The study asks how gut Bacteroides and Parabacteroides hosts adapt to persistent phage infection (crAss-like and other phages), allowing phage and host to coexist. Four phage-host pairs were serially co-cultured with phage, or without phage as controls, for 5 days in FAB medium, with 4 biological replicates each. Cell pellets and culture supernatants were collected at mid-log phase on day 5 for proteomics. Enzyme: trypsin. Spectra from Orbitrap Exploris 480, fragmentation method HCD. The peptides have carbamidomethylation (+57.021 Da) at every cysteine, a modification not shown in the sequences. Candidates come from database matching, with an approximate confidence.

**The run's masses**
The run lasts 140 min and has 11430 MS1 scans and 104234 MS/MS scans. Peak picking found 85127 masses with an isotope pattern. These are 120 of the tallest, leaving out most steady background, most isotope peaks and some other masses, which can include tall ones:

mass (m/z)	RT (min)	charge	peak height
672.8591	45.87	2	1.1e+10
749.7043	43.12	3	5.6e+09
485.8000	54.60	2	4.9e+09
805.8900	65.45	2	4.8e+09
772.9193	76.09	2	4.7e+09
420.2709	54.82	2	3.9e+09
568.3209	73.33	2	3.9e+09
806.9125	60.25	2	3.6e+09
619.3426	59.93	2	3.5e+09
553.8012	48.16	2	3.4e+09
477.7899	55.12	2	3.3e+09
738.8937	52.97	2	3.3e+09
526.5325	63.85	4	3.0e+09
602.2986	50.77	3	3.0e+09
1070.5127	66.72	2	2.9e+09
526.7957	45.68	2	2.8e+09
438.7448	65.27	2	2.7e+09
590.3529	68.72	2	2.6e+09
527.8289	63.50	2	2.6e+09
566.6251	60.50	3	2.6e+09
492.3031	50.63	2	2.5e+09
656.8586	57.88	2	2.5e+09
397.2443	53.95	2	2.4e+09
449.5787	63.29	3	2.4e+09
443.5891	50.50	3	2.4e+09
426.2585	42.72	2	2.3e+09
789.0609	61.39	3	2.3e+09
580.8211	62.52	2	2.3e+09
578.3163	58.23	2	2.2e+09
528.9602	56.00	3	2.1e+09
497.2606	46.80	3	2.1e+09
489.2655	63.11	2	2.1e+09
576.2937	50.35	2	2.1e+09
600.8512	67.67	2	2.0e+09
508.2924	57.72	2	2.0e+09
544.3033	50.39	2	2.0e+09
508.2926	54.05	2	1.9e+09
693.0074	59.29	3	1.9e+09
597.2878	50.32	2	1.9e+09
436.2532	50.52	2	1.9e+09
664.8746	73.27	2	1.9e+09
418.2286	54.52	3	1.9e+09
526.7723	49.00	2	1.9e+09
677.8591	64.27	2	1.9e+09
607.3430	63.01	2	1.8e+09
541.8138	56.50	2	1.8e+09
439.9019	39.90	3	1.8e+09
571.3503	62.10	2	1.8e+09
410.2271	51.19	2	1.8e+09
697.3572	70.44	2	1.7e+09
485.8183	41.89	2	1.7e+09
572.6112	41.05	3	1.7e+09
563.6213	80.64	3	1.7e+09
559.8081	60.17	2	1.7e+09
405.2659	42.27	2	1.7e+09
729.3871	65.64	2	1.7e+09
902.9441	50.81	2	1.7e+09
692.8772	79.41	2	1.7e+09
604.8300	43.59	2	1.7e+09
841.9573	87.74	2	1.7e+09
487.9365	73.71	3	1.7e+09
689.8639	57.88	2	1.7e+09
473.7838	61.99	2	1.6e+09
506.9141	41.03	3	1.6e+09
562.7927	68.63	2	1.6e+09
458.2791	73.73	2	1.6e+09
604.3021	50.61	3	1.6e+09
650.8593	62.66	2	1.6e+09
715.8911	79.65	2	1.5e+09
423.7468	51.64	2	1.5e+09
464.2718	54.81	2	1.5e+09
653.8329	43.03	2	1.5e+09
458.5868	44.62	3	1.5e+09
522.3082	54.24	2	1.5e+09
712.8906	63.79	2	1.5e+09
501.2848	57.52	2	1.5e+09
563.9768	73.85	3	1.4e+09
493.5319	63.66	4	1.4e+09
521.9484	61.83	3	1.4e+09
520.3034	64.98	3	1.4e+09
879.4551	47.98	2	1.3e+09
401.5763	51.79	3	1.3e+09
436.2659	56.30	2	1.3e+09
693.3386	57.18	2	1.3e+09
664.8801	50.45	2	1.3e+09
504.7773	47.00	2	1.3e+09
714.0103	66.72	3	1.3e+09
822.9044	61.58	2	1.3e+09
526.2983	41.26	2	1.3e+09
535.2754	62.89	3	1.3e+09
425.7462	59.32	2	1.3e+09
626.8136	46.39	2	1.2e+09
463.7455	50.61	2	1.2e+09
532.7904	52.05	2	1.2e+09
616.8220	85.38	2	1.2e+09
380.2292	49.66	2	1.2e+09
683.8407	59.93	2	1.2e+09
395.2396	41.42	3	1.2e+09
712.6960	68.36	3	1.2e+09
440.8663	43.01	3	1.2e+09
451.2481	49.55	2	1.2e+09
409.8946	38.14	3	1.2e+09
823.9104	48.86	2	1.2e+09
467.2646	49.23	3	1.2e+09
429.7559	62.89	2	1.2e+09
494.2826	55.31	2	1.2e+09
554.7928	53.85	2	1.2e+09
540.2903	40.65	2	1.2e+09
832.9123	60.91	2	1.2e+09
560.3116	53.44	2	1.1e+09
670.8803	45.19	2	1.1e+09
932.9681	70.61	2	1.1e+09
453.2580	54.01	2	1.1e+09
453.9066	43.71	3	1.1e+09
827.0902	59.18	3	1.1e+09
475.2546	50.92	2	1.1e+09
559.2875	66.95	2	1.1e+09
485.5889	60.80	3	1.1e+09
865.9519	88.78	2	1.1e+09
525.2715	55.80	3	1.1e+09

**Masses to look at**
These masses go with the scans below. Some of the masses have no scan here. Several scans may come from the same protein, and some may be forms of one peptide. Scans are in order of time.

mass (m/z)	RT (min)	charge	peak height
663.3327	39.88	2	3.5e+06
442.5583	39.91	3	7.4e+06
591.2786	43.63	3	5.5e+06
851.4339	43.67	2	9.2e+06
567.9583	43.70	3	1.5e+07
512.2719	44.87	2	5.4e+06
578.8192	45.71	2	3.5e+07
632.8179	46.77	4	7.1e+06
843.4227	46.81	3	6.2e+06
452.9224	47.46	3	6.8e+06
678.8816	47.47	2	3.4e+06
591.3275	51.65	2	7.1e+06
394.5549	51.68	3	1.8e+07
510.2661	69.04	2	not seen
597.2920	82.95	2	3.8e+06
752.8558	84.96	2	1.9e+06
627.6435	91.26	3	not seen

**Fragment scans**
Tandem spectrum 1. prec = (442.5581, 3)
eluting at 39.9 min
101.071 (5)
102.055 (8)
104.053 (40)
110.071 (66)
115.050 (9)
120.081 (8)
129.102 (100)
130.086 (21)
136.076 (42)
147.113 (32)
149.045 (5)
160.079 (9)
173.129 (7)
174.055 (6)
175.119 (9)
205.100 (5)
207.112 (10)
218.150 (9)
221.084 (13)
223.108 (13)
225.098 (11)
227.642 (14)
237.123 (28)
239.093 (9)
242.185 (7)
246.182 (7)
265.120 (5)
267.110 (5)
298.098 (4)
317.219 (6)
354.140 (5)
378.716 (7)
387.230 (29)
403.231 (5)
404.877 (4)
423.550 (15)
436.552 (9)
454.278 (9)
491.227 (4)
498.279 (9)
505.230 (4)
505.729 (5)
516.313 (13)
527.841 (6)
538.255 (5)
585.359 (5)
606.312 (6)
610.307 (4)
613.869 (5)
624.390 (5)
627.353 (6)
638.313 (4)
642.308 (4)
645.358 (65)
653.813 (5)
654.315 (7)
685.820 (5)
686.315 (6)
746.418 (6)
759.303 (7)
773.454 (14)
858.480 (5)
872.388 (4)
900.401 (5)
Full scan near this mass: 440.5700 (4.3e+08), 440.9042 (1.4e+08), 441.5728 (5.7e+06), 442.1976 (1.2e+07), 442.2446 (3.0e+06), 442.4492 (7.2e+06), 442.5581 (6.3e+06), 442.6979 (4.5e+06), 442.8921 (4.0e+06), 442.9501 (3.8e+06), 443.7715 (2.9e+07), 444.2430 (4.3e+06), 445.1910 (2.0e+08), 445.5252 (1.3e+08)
Leading candidate: GGSEHSFGIHVAK
Confidence: 0.99
Labelled peaks: 102.055 -> immonium E, 110.071 -> immonium H, 115.050 -> b2, 120.081 -> immonium F, 129.102 -> y1-H2O, 130.086 -> y1-NH3, 147.113 -> y1, 218.150 -> y2, 227.642 -> y4 2+, 317.219 -> y3, 354.140 -> internal SEH, 423.550 -> y12 3+, 436.552 -> precursor-H2O 3+, 454.278 -> y4, 498.279 -> y9 2+, 505.230 -> b10 2+, 505.729 -> b10 2+ isotope, 606.312 -> y11 2+, 624.390 -> y6, 759.303 -> b8, 858.480 -> y8, 872.388 -> b9

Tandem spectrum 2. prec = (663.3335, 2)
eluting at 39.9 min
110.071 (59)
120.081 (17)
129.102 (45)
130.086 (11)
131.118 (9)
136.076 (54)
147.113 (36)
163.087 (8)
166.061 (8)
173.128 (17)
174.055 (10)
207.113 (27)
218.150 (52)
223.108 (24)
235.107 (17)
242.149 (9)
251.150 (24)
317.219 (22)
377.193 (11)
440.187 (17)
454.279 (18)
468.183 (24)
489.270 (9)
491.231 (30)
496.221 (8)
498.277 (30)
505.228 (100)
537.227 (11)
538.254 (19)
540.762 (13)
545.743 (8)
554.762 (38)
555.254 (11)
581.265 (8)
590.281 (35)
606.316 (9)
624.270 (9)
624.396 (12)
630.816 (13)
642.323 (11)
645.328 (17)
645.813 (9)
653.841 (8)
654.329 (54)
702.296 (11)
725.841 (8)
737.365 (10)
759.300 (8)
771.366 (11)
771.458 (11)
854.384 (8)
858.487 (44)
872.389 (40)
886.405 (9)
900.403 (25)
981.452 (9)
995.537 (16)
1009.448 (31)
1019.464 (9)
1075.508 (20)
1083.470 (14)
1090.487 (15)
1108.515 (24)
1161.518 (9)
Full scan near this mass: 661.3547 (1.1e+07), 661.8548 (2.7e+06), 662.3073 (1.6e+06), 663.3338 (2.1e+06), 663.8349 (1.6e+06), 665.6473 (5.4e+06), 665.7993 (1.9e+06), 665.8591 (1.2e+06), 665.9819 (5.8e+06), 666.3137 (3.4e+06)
Same neutral mass as scan 1, at another charge and at about the same time. Shared peaks include that scan's b10 2+, y1, y2, y3, y4, y8, y9 2+ and y11 2+.
Leading candidate: GGSEHSFGIHVAK
Confidence: 0.99
Labelled peaks: 110.071 -> immonium H, 120.081 -> immonium F, 129.102 -> y1-H2O, 130.086 -> y1-NH3, 147.113 -> y1, 207.113 -> internal SF-CO, 218.150 -> y2, 235.107 -> internal SF, 251.150 -> internal IH, 317.219 -> y3, 440.187 -> a5, 454.279 -> y4, 468.183 -> b5, 489.270 -> y9-H2O 2+, 496.221 -> b10-H2O 2+, 498.277 -> y9 2+, 505.228 -> b10 2+, 554.762 -> b11 2+, 590.281 -> b12 2+, 606.316 -> y11 2+, 654.329 -> precursor-H2O 2+, 759.300 -> b8, 771.458 -> y7, 854.384 -> b9-H2O, 858.487 -> y8, 872.389 -> b9, 981.452 -> a10, 995.537 -> y9, 1009.448 -> b10, 1108.515 -> b11

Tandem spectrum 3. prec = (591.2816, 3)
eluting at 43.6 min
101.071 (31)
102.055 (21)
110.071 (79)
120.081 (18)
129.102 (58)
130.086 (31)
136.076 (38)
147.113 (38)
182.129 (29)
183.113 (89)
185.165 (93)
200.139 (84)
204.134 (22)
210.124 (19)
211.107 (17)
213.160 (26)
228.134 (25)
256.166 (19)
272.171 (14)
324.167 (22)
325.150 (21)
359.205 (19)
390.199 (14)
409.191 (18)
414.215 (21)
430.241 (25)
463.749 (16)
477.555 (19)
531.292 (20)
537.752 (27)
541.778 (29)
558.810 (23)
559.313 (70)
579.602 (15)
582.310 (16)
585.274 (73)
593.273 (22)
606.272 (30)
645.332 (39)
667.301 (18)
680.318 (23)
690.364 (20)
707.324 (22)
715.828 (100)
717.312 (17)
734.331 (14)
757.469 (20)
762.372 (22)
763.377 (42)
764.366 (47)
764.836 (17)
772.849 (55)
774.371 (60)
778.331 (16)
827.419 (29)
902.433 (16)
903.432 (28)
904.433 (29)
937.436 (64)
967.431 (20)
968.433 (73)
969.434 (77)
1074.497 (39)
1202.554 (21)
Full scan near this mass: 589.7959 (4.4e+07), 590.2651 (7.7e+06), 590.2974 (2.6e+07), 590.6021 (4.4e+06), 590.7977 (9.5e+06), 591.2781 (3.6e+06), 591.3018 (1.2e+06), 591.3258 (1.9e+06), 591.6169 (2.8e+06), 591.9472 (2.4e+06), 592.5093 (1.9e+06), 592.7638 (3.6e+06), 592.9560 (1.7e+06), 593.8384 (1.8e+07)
Leading candidate: QVNPMQHYENTASPR
Confidence: 0.90
Labelled peaks: 101.071 -> a1, 102.055 -> immonium E, 110.071 -> immonium H, 136.076 -> immonium Y, 200.139 -> a2, 210.124 -> b2-H2O, 211.107 -> b2-NH3, 228.134 -> b2, 272.171 -> y2, 324.167 -> b3-H2O, 325.150 -> b3-NH3, 359.205 -> y3, 409.191 -> b7-H2O 2+, 430.241 -> y4, 477.555 -> y12 3+, 531.292 -> y5, 537.752 -> y9 2+, 585.274 -> precursor-H2O 3+, 593.273 -> y10-NH3 2+, 645.332 -> y6, 667.301 -> y11 2+, 680.318 -> b6-H2O, 715.828 -> y12 2+, 772.849 -> y13 2+, 774.371 -> y7, 937.436 -> y8, 1074.497 -> y9, 1202.554 -> y10

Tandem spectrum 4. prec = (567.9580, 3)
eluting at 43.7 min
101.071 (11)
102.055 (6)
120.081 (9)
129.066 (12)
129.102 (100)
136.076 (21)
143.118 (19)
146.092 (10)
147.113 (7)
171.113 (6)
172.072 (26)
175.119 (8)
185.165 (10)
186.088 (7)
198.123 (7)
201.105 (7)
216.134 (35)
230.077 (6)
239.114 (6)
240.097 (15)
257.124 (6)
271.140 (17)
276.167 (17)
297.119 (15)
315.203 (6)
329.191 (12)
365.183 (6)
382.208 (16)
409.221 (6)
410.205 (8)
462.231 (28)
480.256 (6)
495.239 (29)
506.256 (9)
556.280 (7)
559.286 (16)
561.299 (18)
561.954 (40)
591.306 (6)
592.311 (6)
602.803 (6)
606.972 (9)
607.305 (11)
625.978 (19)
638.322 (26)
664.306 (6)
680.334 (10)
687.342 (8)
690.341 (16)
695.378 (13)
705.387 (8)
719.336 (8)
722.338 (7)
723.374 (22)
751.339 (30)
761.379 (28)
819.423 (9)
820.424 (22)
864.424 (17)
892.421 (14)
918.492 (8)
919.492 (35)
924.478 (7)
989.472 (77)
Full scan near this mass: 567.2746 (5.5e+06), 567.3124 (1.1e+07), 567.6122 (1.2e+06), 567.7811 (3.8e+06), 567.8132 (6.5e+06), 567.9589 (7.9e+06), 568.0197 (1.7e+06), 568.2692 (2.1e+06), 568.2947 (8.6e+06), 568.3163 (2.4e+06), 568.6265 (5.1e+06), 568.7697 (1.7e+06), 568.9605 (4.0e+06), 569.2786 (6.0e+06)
Leading candidate: QQGIASKPMAEVGETR
Confidence: 0.99
Labelled peaks: 101.071 -> a1, 102.055 -> immonium E, 143.118 -> internal GI-CO, 171.113 -> internal GI, 175.119 -> y1, 186.088 -> internal QG, 239.114 -> b2-H2O, 240.097 -> b2-NH3, 257.124 -> b2, 276.167 -> y2, 297.119 -> b3-NH3, 409.221 -> b4-H2O, 410.205 -> b4-NH3, 462.231 -> y4, 480.256 -> b5-H2O, 495.239 -> y9 2+, 559.286 -> y10 2+, 561.299 -> y5, 561.954 -> precursor-H2O 3+, 602.803 -> y11 2+, 638.322 -> y12 2+, 690.341 -> y6, 695.378 -> b7-H2O, 723.374 -> y14 2+, 761.379 -> y7, 892.421 -> y8, 989.472 -> y9
Probable co-eluting peptide: SKVDLLESSR [z=2] - 216.134 -> b2, 315.203 -> b3, 591.306 -> y5, 819.423 -> y7, 918.492 -> y8

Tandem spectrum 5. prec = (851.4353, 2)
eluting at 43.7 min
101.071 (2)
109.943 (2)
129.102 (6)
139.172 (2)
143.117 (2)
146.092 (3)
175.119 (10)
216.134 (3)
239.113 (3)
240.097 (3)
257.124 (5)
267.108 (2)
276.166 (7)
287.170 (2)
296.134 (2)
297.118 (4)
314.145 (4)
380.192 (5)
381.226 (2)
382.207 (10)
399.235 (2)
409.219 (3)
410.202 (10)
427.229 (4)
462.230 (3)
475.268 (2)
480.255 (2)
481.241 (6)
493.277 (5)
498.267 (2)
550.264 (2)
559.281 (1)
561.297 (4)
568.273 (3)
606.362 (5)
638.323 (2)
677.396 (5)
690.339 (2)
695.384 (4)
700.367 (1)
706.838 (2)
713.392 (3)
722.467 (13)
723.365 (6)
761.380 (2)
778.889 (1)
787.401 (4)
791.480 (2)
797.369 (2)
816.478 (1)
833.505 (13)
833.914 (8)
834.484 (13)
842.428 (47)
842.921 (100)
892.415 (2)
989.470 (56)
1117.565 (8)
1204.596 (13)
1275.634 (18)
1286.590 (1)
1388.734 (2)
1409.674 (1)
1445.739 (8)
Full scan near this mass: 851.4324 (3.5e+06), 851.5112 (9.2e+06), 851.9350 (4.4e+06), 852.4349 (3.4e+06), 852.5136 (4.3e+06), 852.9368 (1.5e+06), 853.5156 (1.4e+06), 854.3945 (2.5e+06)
Same neutral mass as scan 4, at another charge and at about the same time. The peaks in common include that scan's y4, y5, y6, y7, y8, y9, y10 2+ and y12 2+.
Leading candidate: QQGIASKPMAEVGETR
Confidence: 0.99
Labelled peaks: 101.071 -> a1, 175.119 -> y1, 216.134 -> internal SK, 239.113 -> b2-H2O, 240.097 -> b2-NH3, 257.124 -> b2, 276.166 -> y2, 287.170 -> internal ASK, 296.134 -> b3-H2O, 297.118 -> b3-NH3, 314.145 -> b3, 399.235 -> a4, 409.219 -> b4-H2O, 410.202 -> b4-NH3, 427.229 -> b4, 462.230 -> y4, 480.255 -> b5-H2O, 481.241 -> b5-NH3, 498.267 -> b5, 559.281 -> y10 2+, 561.297 -> y5, 568.273 -> b6-NH3, 638.323 -> y12 2+, 690.339 -> y6, 695.384 -> b7-H2O, 713.392 -> b7, 761.380 -> y7, 778.889 -> y15-NH3 2+, 787.401 -> y15 2+, 842.428 -> precursor-H2O 2+, 842.921 -> precursor-NH3 2+, 892.415 -> y8, 989.470 -> y9, 1117.565 -> y10, 1204.596 -> y11, 1275.634 -> y12, 1409.674 -> b14-NH3, 1445.739 -> y14

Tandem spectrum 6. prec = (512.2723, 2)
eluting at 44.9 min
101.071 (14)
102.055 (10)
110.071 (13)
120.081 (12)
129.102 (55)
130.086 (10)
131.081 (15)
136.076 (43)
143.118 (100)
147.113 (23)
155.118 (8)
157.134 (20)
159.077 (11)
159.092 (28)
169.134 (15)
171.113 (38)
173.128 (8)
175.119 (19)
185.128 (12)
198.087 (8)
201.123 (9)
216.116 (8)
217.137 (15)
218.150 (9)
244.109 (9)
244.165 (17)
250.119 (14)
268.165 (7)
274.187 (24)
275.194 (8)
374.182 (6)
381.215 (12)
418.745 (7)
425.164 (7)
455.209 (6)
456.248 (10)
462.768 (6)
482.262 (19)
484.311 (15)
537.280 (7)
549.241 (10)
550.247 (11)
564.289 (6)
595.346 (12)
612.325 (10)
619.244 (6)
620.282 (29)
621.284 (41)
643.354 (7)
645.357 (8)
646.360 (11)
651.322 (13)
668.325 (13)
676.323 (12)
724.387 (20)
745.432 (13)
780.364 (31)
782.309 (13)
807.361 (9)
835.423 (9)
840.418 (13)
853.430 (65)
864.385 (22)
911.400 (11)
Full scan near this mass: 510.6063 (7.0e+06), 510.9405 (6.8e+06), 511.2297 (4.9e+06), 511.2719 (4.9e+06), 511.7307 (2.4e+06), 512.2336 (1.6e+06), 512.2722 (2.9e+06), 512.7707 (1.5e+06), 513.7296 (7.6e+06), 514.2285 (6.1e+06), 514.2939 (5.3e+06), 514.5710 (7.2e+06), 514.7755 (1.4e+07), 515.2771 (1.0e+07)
Leading candidate: AVEEITYAK
Confidence: 0.99
Labelled peaks: 102.055 -> immonium E, 129.102 -> y1-H2O, 130.086 -> y1-NH3, 136.076 -> immonium Y, 143.118 -> a2, 147.113 -> y1, 171.113 -> b2, 201.123 -> y2-NH3, 218.150 -> y2, 381.215 -> y3, 482.262 -> y4, 595.346 -> y5, 724.387 -> y6, 835.423 -> y7-H2O, 853.430 -> y7

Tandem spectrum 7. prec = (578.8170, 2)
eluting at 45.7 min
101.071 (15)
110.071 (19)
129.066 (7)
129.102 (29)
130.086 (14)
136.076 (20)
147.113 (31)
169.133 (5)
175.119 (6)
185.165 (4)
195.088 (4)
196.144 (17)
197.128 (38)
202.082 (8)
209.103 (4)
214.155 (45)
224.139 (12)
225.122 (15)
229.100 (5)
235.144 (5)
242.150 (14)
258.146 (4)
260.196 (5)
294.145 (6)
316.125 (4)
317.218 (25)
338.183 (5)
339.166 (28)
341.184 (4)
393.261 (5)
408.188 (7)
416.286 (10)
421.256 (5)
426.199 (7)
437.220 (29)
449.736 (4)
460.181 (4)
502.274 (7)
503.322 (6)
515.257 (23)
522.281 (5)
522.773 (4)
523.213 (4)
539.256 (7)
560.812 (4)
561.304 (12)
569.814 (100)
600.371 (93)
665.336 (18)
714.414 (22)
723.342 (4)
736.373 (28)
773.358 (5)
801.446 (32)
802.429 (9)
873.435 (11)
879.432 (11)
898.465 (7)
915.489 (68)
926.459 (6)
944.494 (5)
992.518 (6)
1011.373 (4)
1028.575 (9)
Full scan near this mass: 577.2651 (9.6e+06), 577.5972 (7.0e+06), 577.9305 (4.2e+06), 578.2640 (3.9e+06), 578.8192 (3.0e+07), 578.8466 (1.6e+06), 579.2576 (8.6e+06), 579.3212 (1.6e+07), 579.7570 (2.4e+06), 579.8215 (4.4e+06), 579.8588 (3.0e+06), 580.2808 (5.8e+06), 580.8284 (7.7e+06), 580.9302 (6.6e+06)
Leading candidate: QLNSNPSVGLK
Confidence: 0.99
Labelled peaks: 101.071 -> a1, 129.102 -> y1-H2O, 130.086 -> y1-NH3, 147.113 -> y1, 202.082 -> internal NS, 214.155 -> a2, 224.139 -> b2-H2O, 225.122 -> b2-NH3, 242.150 -> b2, 260.196 -> y2, 316.125 -> internal NSN, 317.218 -> y3, 338.183 -> b3-H2O, 339.166 -> b3-NH3, 341.184 -> internal PSVG, 416.286 -> y4, 426.199 -> b4-NH3, 449.736 -> y9-NH3 2+, 503.322 -> y5, 539.256 -> b5-H2O, 569.814 -> precursor-H2O 2+, 600.371 -> y6, 714.414 -> y7, 723.342 -> b7-H2O, 801.446 -> y8, 879.432 -> b9-H2O, 898.465 -> y9-NH3, 915.489 -> y9, 992.518 -> b10-H2O, 1028.575 -> y10
Probable co-eluting peptide: LGIHAYGNVGR [z=2] - 175.119 -> y1, 421.256 -> b4, 502.274 -> y5, 665.336 -> y6, 736.373 -> y7, 873.435 -> y8

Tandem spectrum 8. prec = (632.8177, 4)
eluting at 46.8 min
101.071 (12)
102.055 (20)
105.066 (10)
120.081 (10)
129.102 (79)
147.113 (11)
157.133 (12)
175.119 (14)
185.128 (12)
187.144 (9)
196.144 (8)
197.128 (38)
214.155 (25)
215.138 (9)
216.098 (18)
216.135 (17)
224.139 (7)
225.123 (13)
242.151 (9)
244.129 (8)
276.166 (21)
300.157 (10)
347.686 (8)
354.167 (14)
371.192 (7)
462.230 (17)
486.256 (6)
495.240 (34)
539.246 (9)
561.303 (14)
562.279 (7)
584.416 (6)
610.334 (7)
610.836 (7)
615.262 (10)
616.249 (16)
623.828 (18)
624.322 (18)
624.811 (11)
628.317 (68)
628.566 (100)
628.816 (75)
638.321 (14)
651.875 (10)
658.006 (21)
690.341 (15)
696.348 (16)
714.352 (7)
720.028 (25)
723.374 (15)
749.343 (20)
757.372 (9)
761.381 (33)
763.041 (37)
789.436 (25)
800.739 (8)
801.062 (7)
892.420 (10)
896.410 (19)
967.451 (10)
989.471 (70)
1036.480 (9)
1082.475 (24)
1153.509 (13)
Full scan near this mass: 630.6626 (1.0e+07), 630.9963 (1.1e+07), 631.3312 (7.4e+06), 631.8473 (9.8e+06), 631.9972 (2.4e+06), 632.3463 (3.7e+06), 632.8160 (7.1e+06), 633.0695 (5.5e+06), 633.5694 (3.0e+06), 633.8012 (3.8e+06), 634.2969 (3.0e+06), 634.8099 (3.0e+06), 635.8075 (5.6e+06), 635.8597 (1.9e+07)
Compared with scan 5, the neutral mass is about 826.39 Da heavier. The peaks in common include scan 5's y2, y4, y5, y6, y7, y8, y9 and y12 2+.
Leading candidate: QLEADNRQQGIASKPMAEVGETR
Confidence: 0.99
Labelled peaks: 101.071 -> a1, 102.055 -> immonium E, 175.119 -> y1, 214.155 -> a2, 216.135 -> internal SK, 224.139 -> b2-H2O, 225.123 -> b2-NH3, 242.151 -> b2, 276.166 -> y2, 354.167 -> b3-NH3, 371.192 -> b3, 462.230 -> y4, 495.240 -> y9 2+, 539.246 -> b5-H2O, 561.303 -> y5, 628.317 -> precursor-H2O 4+, 628.566 -> precursor-NH3 4+, 628.816 -> precursor-NH3 4+ isotope, 638.321 -> y12 2+, 658.006 -> y18 3+, 690.341 -> y6, 696.348 -> y19 3+, 720.028 -> y20 3+, 723.374 -> y14 2+, 761.381 -> y7, 763.041 -> y21 3+, 800.739 -> y22 3+, 892.420 -> y8, 989.471 -> y9
Probable co-eluting peptide: IADAFSNDANTK [z=2] - 147.113 -> y1, 185.128 -> b2, 300.157 -> b3, 749.343 -> y7, 896.410 -> y8, 967.451 -> y9, 1082.475 -> y10, 1153.509 -> y11

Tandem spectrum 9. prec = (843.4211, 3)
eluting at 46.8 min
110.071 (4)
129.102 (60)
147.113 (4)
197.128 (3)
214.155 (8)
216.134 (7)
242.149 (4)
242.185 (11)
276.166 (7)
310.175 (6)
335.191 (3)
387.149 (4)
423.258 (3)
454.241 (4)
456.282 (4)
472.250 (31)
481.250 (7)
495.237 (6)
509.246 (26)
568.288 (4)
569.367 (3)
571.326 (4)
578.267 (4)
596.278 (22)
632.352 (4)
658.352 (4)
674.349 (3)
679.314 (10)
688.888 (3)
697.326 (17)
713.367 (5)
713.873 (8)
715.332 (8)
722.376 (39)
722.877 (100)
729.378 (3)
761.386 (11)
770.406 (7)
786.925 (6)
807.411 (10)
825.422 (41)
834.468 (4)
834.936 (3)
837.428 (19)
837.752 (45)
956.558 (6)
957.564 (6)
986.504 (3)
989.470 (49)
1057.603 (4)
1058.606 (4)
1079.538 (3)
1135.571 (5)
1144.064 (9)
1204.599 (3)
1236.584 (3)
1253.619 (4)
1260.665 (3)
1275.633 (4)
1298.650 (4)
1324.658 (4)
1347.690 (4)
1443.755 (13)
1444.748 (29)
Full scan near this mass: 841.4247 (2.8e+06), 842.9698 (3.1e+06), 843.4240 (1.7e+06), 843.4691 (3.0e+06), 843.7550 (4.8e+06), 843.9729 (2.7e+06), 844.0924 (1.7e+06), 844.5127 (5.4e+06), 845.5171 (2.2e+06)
Same neutral mass as scan 8, at another charge and at about the same time. The peaks in common include that scan's b2, y2, y7, y9 and y9 2+.
Leading candidate: QLEADNRQQGIASKPMAEVGETR
Confidence: 0.90
Labelled peaks: 214.155 -> a2, 242.149 -> b2, 276.166 -> y2, 495.237 -> y9 2+, 761.386 -> y7, 770.406 -> b14 2+, 837.752 -> precursor-NH3 3+, 986.504 -> y18 2+, 989.470 -> y9, 1079.538 -> y20 2+, 1144.064 -> y21 2+, 1204.599 -> y11, 1236.584 -> b11-NH3, 1253.619 -> b11, 1275.633 -> y12, 1324.658 -> b12
Probable co-eluting peptide: LKPSSDTPTHVVLYK [z=2] - 147.113 -> y1, 242.185 -> b2, 310.175 -> y2, 423.258 -> y3, 729.378 -> b7, 956.558 -> y8, 1057.603 -> y9, 1443.755 -> y13

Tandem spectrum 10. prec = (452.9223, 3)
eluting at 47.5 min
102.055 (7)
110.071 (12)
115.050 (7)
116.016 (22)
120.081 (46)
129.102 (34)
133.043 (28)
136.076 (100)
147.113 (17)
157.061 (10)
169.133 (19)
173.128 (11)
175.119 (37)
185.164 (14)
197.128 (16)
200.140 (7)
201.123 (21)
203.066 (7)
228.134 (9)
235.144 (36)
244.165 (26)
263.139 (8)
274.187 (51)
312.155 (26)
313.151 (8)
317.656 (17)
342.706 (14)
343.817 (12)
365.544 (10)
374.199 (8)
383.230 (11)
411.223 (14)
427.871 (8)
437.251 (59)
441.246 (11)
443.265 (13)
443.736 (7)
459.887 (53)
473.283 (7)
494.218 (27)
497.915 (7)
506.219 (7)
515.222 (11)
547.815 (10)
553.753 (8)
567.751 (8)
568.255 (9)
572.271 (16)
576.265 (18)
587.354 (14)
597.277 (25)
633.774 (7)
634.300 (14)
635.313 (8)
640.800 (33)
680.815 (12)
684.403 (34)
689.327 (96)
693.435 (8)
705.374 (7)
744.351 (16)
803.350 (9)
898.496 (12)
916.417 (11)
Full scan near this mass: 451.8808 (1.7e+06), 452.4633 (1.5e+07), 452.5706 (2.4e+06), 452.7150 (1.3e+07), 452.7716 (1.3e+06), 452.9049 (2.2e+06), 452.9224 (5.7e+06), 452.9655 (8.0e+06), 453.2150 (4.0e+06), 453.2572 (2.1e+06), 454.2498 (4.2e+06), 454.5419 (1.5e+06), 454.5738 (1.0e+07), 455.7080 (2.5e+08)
Leading candidate: VYPVDVPGSAKPK
Confidence: 0.99
Labelled peaks: 129.102 -> y1-H2O, 136.076 -> immonium Y, 147.113 -> y1, 235.144 -> a2, 244.165 -> y2, 263.139 -> b2, 312.155 -> internal PVD, 313.151 -> internal PGSA, 342.706 -> y7 2+, 365.544 -> y11 3+, 383.230 -> y8-H2O 2+, 411.223 -> internal PVDV, 441.246 -> b4-H2O, 547.815 -> y11 2+, 587.354 -> y6, 684.403 -> y7, 898.496 -> y9

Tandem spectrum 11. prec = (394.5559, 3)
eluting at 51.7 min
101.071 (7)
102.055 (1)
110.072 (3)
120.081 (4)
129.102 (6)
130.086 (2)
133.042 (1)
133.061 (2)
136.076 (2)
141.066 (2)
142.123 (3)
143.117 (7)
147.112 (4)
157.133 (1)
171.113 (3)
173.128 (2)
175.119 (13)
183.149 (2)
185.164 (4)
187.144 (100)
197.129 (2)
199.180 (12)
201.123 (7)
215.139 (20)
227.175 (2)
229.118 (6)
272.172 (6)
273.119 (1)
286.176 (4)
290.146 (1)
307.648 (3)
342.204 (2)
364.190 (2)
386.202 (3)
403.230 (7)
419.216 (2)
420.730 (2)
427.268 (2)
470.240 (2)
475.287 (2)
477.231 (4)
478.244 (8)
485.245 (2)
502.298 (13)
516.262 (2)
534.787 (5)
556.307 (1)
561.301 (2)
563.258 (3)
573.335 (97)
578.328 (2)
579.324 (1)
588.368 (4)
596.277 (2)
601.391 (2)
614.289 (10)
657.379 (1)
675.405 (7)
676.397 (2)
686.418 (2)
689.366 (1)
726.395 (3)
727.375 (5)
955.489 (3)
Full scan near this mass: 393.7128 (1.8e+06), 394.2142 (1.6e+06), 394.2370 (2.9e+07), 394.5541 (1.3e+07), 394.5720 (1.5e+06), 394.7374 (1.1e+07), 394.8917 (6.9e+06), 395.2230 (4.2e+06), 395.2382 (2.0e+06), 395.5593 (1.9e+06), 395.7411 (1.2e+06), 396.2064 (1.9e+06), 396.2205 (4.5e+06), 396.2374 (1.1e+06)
Leading candidate: IIDLIHSNEK
Confidence: 0.99
Labelled peaks: 102.055 -> immonium E, 110.072 -> immonium H, 129.102 -> y1-H2O, 130.086 -> y1-NH3, 147.112 -> y1, 199.180 -> a2, 227.175 -> b2, 307.648 -> y5 2+, 342.204 -> b3, 364.190 -> y6 2+, 420.730 -> y7 2+, 477.231 -> y4, 478.244 -> y8 2+, 534.787 -> y9 2+, 596.277 -> y5-H2O, 614.289 -> y5, 727.375 -> y6, 955.489 -> y8
Probable co-eluting peptide: TIAVLDR [z=2] - 175.119 -> y1, 215.139 -> b2, 286.176 -> b3, 290.146 -> y2, 403.230 -> y3, 502.298 -> y4, 573.335 -> y5, 686.418 -> y6

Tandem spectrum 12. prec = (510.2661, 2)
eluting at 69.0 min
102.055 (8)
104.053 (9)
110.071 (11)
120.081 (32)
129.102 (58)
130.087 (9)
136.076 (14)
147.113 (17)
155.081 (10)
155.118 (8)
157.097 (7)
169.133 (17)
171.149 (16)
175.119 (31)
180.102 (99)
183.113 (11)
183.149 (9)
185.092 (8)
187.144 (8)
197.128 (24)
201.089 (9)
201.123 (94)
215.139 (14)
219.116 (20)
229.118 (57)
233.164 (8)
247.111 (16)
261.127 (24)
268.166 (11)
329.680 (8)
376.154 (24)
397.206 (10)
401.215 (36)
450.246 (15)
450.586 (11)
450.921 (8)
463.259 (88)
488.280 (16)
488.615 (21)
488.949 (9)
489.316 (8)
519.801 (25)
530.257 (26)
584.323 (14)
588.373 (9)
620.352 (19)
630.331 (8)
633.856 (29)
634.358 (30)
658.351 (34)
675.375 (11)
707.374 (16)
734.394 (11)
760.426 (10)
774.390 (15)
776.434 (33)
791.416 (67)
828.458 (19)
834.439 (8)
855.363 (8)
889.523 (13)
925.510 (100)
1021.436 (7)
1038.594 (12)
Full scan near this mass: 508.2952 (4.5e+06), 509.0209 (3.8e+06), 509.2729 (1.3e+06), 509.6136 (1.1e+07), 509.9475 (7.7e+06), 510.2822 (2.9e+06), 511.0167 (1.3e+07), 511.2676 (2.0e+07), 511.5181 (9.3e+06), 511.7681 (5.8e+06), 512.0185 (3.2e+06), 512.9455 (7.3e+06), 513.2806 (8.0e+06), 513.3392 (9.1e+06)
Leading candidate: DLGNGLFQR
Confidence: 0.99
Labelled peaks: 120.081 -> immonium F, 175.119 -> y1, 201.123 -> a2, 229.118 -> b2, 450.246 -> y3, 620.352 -> y5, 734.394 -> y6, 774.390 -> y7-NH3, 791.416 -> y7
Probable co-eluting peptide: IM[+15.9949]VELPGIKEPER [z=3] - 261.127 -> b2, 401.215 -> y3, 530.257 -> y4, 658.351 -> y5, 828.458 -> y7, 925.510 -> y8, 1038.594 -> y9

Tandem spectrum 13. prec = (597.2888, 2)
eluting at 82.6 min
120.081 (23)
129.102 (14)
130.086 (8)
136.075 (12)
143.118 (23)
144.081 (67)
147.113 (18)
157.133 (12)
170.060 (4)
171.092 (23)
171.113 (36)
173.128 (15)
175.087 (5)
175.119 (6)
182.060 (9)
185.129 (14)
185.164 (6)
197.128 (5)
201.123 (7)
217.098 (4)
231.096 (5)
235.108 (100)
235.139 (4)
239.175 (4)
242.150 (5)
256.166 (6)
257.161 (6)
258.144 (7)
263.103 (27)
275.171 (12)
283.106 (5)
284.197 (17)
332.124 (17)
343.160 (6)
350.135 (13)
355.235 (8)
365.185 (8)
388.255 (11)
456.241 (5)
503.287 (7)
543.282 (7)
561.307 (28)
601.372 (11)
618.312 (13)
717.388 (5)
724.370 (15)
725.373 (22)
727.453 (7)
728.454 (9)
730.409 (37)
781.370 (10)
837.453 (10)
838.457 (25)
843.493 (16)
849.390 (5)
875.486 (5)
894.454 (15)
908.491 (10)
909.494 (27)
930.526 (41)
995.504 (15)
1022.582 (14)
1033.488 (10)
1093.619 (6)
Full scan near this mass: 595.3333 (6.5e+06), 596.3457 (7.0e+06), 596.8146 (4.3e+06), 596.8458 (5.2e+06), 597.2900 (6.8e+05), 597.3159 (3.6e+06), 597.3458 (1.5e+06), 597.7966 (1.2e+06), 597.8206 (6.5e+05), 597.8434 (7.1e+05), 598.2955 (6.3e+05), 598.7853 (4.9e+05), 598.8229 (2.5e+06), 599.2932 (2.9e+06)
Leading candidate: none found
Part of the spectrum fits: VALALYPVSMK [z=2] - 147.113 -> y1, 171.113 -> b2, 284.197 -> b3, 355.235 -> b4, 365.185 -> y3, 561.307 -> y5, 724.370 -> y6, 837.453 -> y7, 908.491 -> y8

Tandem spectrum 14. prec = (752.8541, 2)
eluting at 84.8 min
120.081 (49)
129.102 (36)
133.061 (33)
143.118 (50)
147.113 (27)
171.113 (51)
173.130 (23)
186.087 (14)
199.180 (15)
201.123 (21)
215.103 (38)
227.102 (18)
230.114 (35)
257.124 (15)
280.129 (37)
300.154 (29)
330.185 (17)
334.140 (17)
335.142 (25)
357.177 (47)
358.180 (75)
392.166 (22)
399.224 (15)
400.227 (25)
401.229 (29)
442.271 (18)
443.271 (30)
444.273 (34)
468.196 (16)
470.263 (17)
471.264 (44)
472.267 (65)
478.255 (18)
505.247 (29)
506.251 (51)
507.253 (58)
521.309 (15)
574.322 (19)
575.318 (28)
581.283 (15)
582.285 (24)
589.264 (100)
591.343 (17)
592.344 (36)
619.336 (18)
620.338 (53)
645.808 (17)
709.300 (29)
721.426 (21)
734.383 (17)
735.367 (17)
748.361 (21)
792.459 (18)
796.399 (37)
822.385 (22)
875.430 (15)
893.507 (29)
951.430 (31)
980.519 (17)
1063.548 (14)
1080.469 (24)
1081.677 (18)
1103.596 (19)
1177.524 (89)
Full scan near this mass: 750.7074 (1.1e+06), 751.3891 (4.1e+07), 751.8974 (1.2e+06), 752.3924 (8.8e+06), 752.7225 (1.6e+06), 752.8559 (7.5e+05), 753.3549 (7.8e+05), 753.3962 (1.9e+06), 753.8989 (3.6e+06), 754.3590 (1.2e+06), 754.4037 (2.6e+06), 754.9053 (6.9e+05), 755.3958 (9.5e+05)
Leading candidate: VDLPEELACEAMK
Confidence: 0.99
Labelled peaks: 129.102 -> y1-H2O, 147.113 -> y1, 215.103 -> b2, 589.264 -> y10 2+, 645.808 -> y11 2+, 709.300 -> y6, 822.385 -> y7, 951.430 -> y8, 1080.469 -> y9, 1177.524 -> y10

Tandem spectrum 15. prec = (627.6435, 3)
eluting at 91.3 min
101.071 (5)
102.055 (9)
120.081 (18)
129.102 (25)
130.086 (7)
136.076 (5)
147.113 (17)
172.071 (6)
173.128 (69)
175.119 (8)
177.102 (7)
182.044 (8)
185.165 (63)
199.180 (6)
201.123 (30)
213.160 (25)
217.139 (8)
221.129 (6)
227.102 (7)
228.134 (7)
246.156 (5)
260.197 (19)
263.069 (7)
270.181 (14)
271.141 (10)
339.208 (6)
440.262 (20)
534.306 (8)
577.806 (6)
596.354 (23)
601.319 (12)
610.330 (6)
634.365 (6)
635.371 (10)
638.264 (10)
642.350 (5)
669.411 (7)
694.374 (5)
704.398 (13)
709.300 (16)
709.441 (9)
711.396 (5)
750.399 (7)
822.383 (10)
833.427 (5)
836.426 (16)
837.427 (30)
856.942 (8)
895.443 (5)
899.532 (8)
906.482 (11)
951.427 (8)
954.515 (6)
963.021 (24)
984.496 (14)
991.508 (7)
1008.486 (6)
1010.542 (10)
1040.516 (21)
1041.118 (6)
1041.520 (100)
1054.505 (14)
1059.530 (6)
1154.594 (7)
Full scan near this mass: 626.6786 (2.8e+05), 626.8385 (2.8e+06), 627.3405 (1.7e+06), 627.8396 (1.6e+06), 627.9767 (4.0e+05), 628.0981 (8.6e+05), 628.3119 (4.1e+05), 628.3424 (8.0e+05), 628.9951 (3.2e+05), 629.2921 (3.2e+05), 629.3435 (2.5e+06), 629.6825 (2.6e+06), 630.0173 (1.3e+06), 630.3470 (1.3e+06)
Relative to scan 14, this peptide measures about 376.22 Da heavier. Recurring here: that scan's y1, y6, y7 and y8.
Leading candidate: TFKVDLPEELACEAMK
Confidence: 0.90
Labelled peaks: 102.055 -> immonium E, 120.081 -> immonium F, 129.102 -> y1-H2O, 130.086 -> y1-NH3, 147.113 -> y1, 221.129 -> a2, 577.806 -> b10-H2O 2+, 638.264 -> y5, 704.398 -> b6, 709.300 -> y6, 822.383 -> y7, 951.427 -> y8, 1041.520 -> b9-H2O, 1059.530 -> b9
Probable co-eluting peptide: VLGFSDFQIAR [z=2] - 175.119 -> y1, 213.160 -> b2, 246.156 -> y2, 270.181 -> b3, 634.365 -> y5, 836.426 -> y7, 1040.516 -> y9

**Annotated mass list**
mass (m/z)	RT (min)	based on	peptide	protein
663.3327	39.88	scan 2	GGSEHSFGIHVAK	DNA mismatch repair protein MutS (A0A6N2WWG2)
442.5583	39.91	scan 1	GGSEHSFGIHVAK	DNA mismatch repair protein MutS (A0A6N2WWG2)
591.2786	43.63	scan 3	QVNPMQHYENTASPR	Exo-beta-D-glucosaminidase (A0A6N2WXG7)
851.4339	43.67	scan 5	QQGIASKPMAEVGETR	DNA mismatch repair protein MutS (A0A6N2WWG2)
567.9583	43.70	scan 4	QQGIASKPMAEVGETR	DNA mismatch repair protein MutS (A0A6N2WWG2)
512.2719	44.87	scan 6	AVEEITYAK	recJ
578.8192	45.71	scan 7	QLNSNPSVGLK	recJ
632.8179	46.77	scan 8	QLEADNRQQGIASKPMAEVGETR	DNA mismatch repair protein MutS (A0A6N2WWG2)
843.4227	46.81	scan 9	QLEADNRQQGIASKPMAEVGETR	DNA mismatch repair protein MutS (A0A6N2WWG2)
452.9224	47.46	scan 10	VYPVDVPGSAKPK	Exo-beta-D-glucosaminidase (A0A6N2WXG7)
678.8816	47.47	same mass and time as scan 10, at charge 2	VYPVDVPGSAKPK	Exo-beta-D-glucosaminidase (A0A6N2WXG7)
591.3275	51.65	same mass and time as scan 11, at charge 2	IIDLIHSNEK	metF
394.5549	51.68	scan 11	IIDLIHSNEK	metF
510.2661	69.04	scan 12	DLGNGLFQR	metF
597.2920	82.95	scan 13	not assigned	-
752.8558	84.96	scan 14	VDLPEELACEAMK	metF
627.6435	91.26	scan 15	TFKVDLPEELACEAMK	metF

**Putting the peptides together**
- Scans 1, 2, 4, 5, 8 and 9: 3 peptides of DNA mismatch repair protein MutS (mutS_5, A0A6N2WWG2, Bacteroides intestinalis). These scans cover residues 771-783 and 801-823 of its 872 residues.
- Scans 3 and 10: 2 peptides of Exo-beta-D-glucosaminidase (csxA_3, A0A6N2WXG7, Bacteroides intestinalis). These scans cover residues 192-204 and 539-553 of its 906 residues.
- Scans 6 and 7: 2 peptides of Single-stranded-DNA-specific exonuclease RecJ (recJ, A0A6N2XH32, Bacteroides intestinalis). These scans cover residues 150-158 and 253-263 of its 571 residues.
- Scans 11, 12, 14 and 15: 4 peptides of Methylenetetrahydrofolate reductase (metF, A0A414L696, Bacteroides intestinalis). These scans cover residues 3-12, 59-67 and 253-268 of its 317 residues.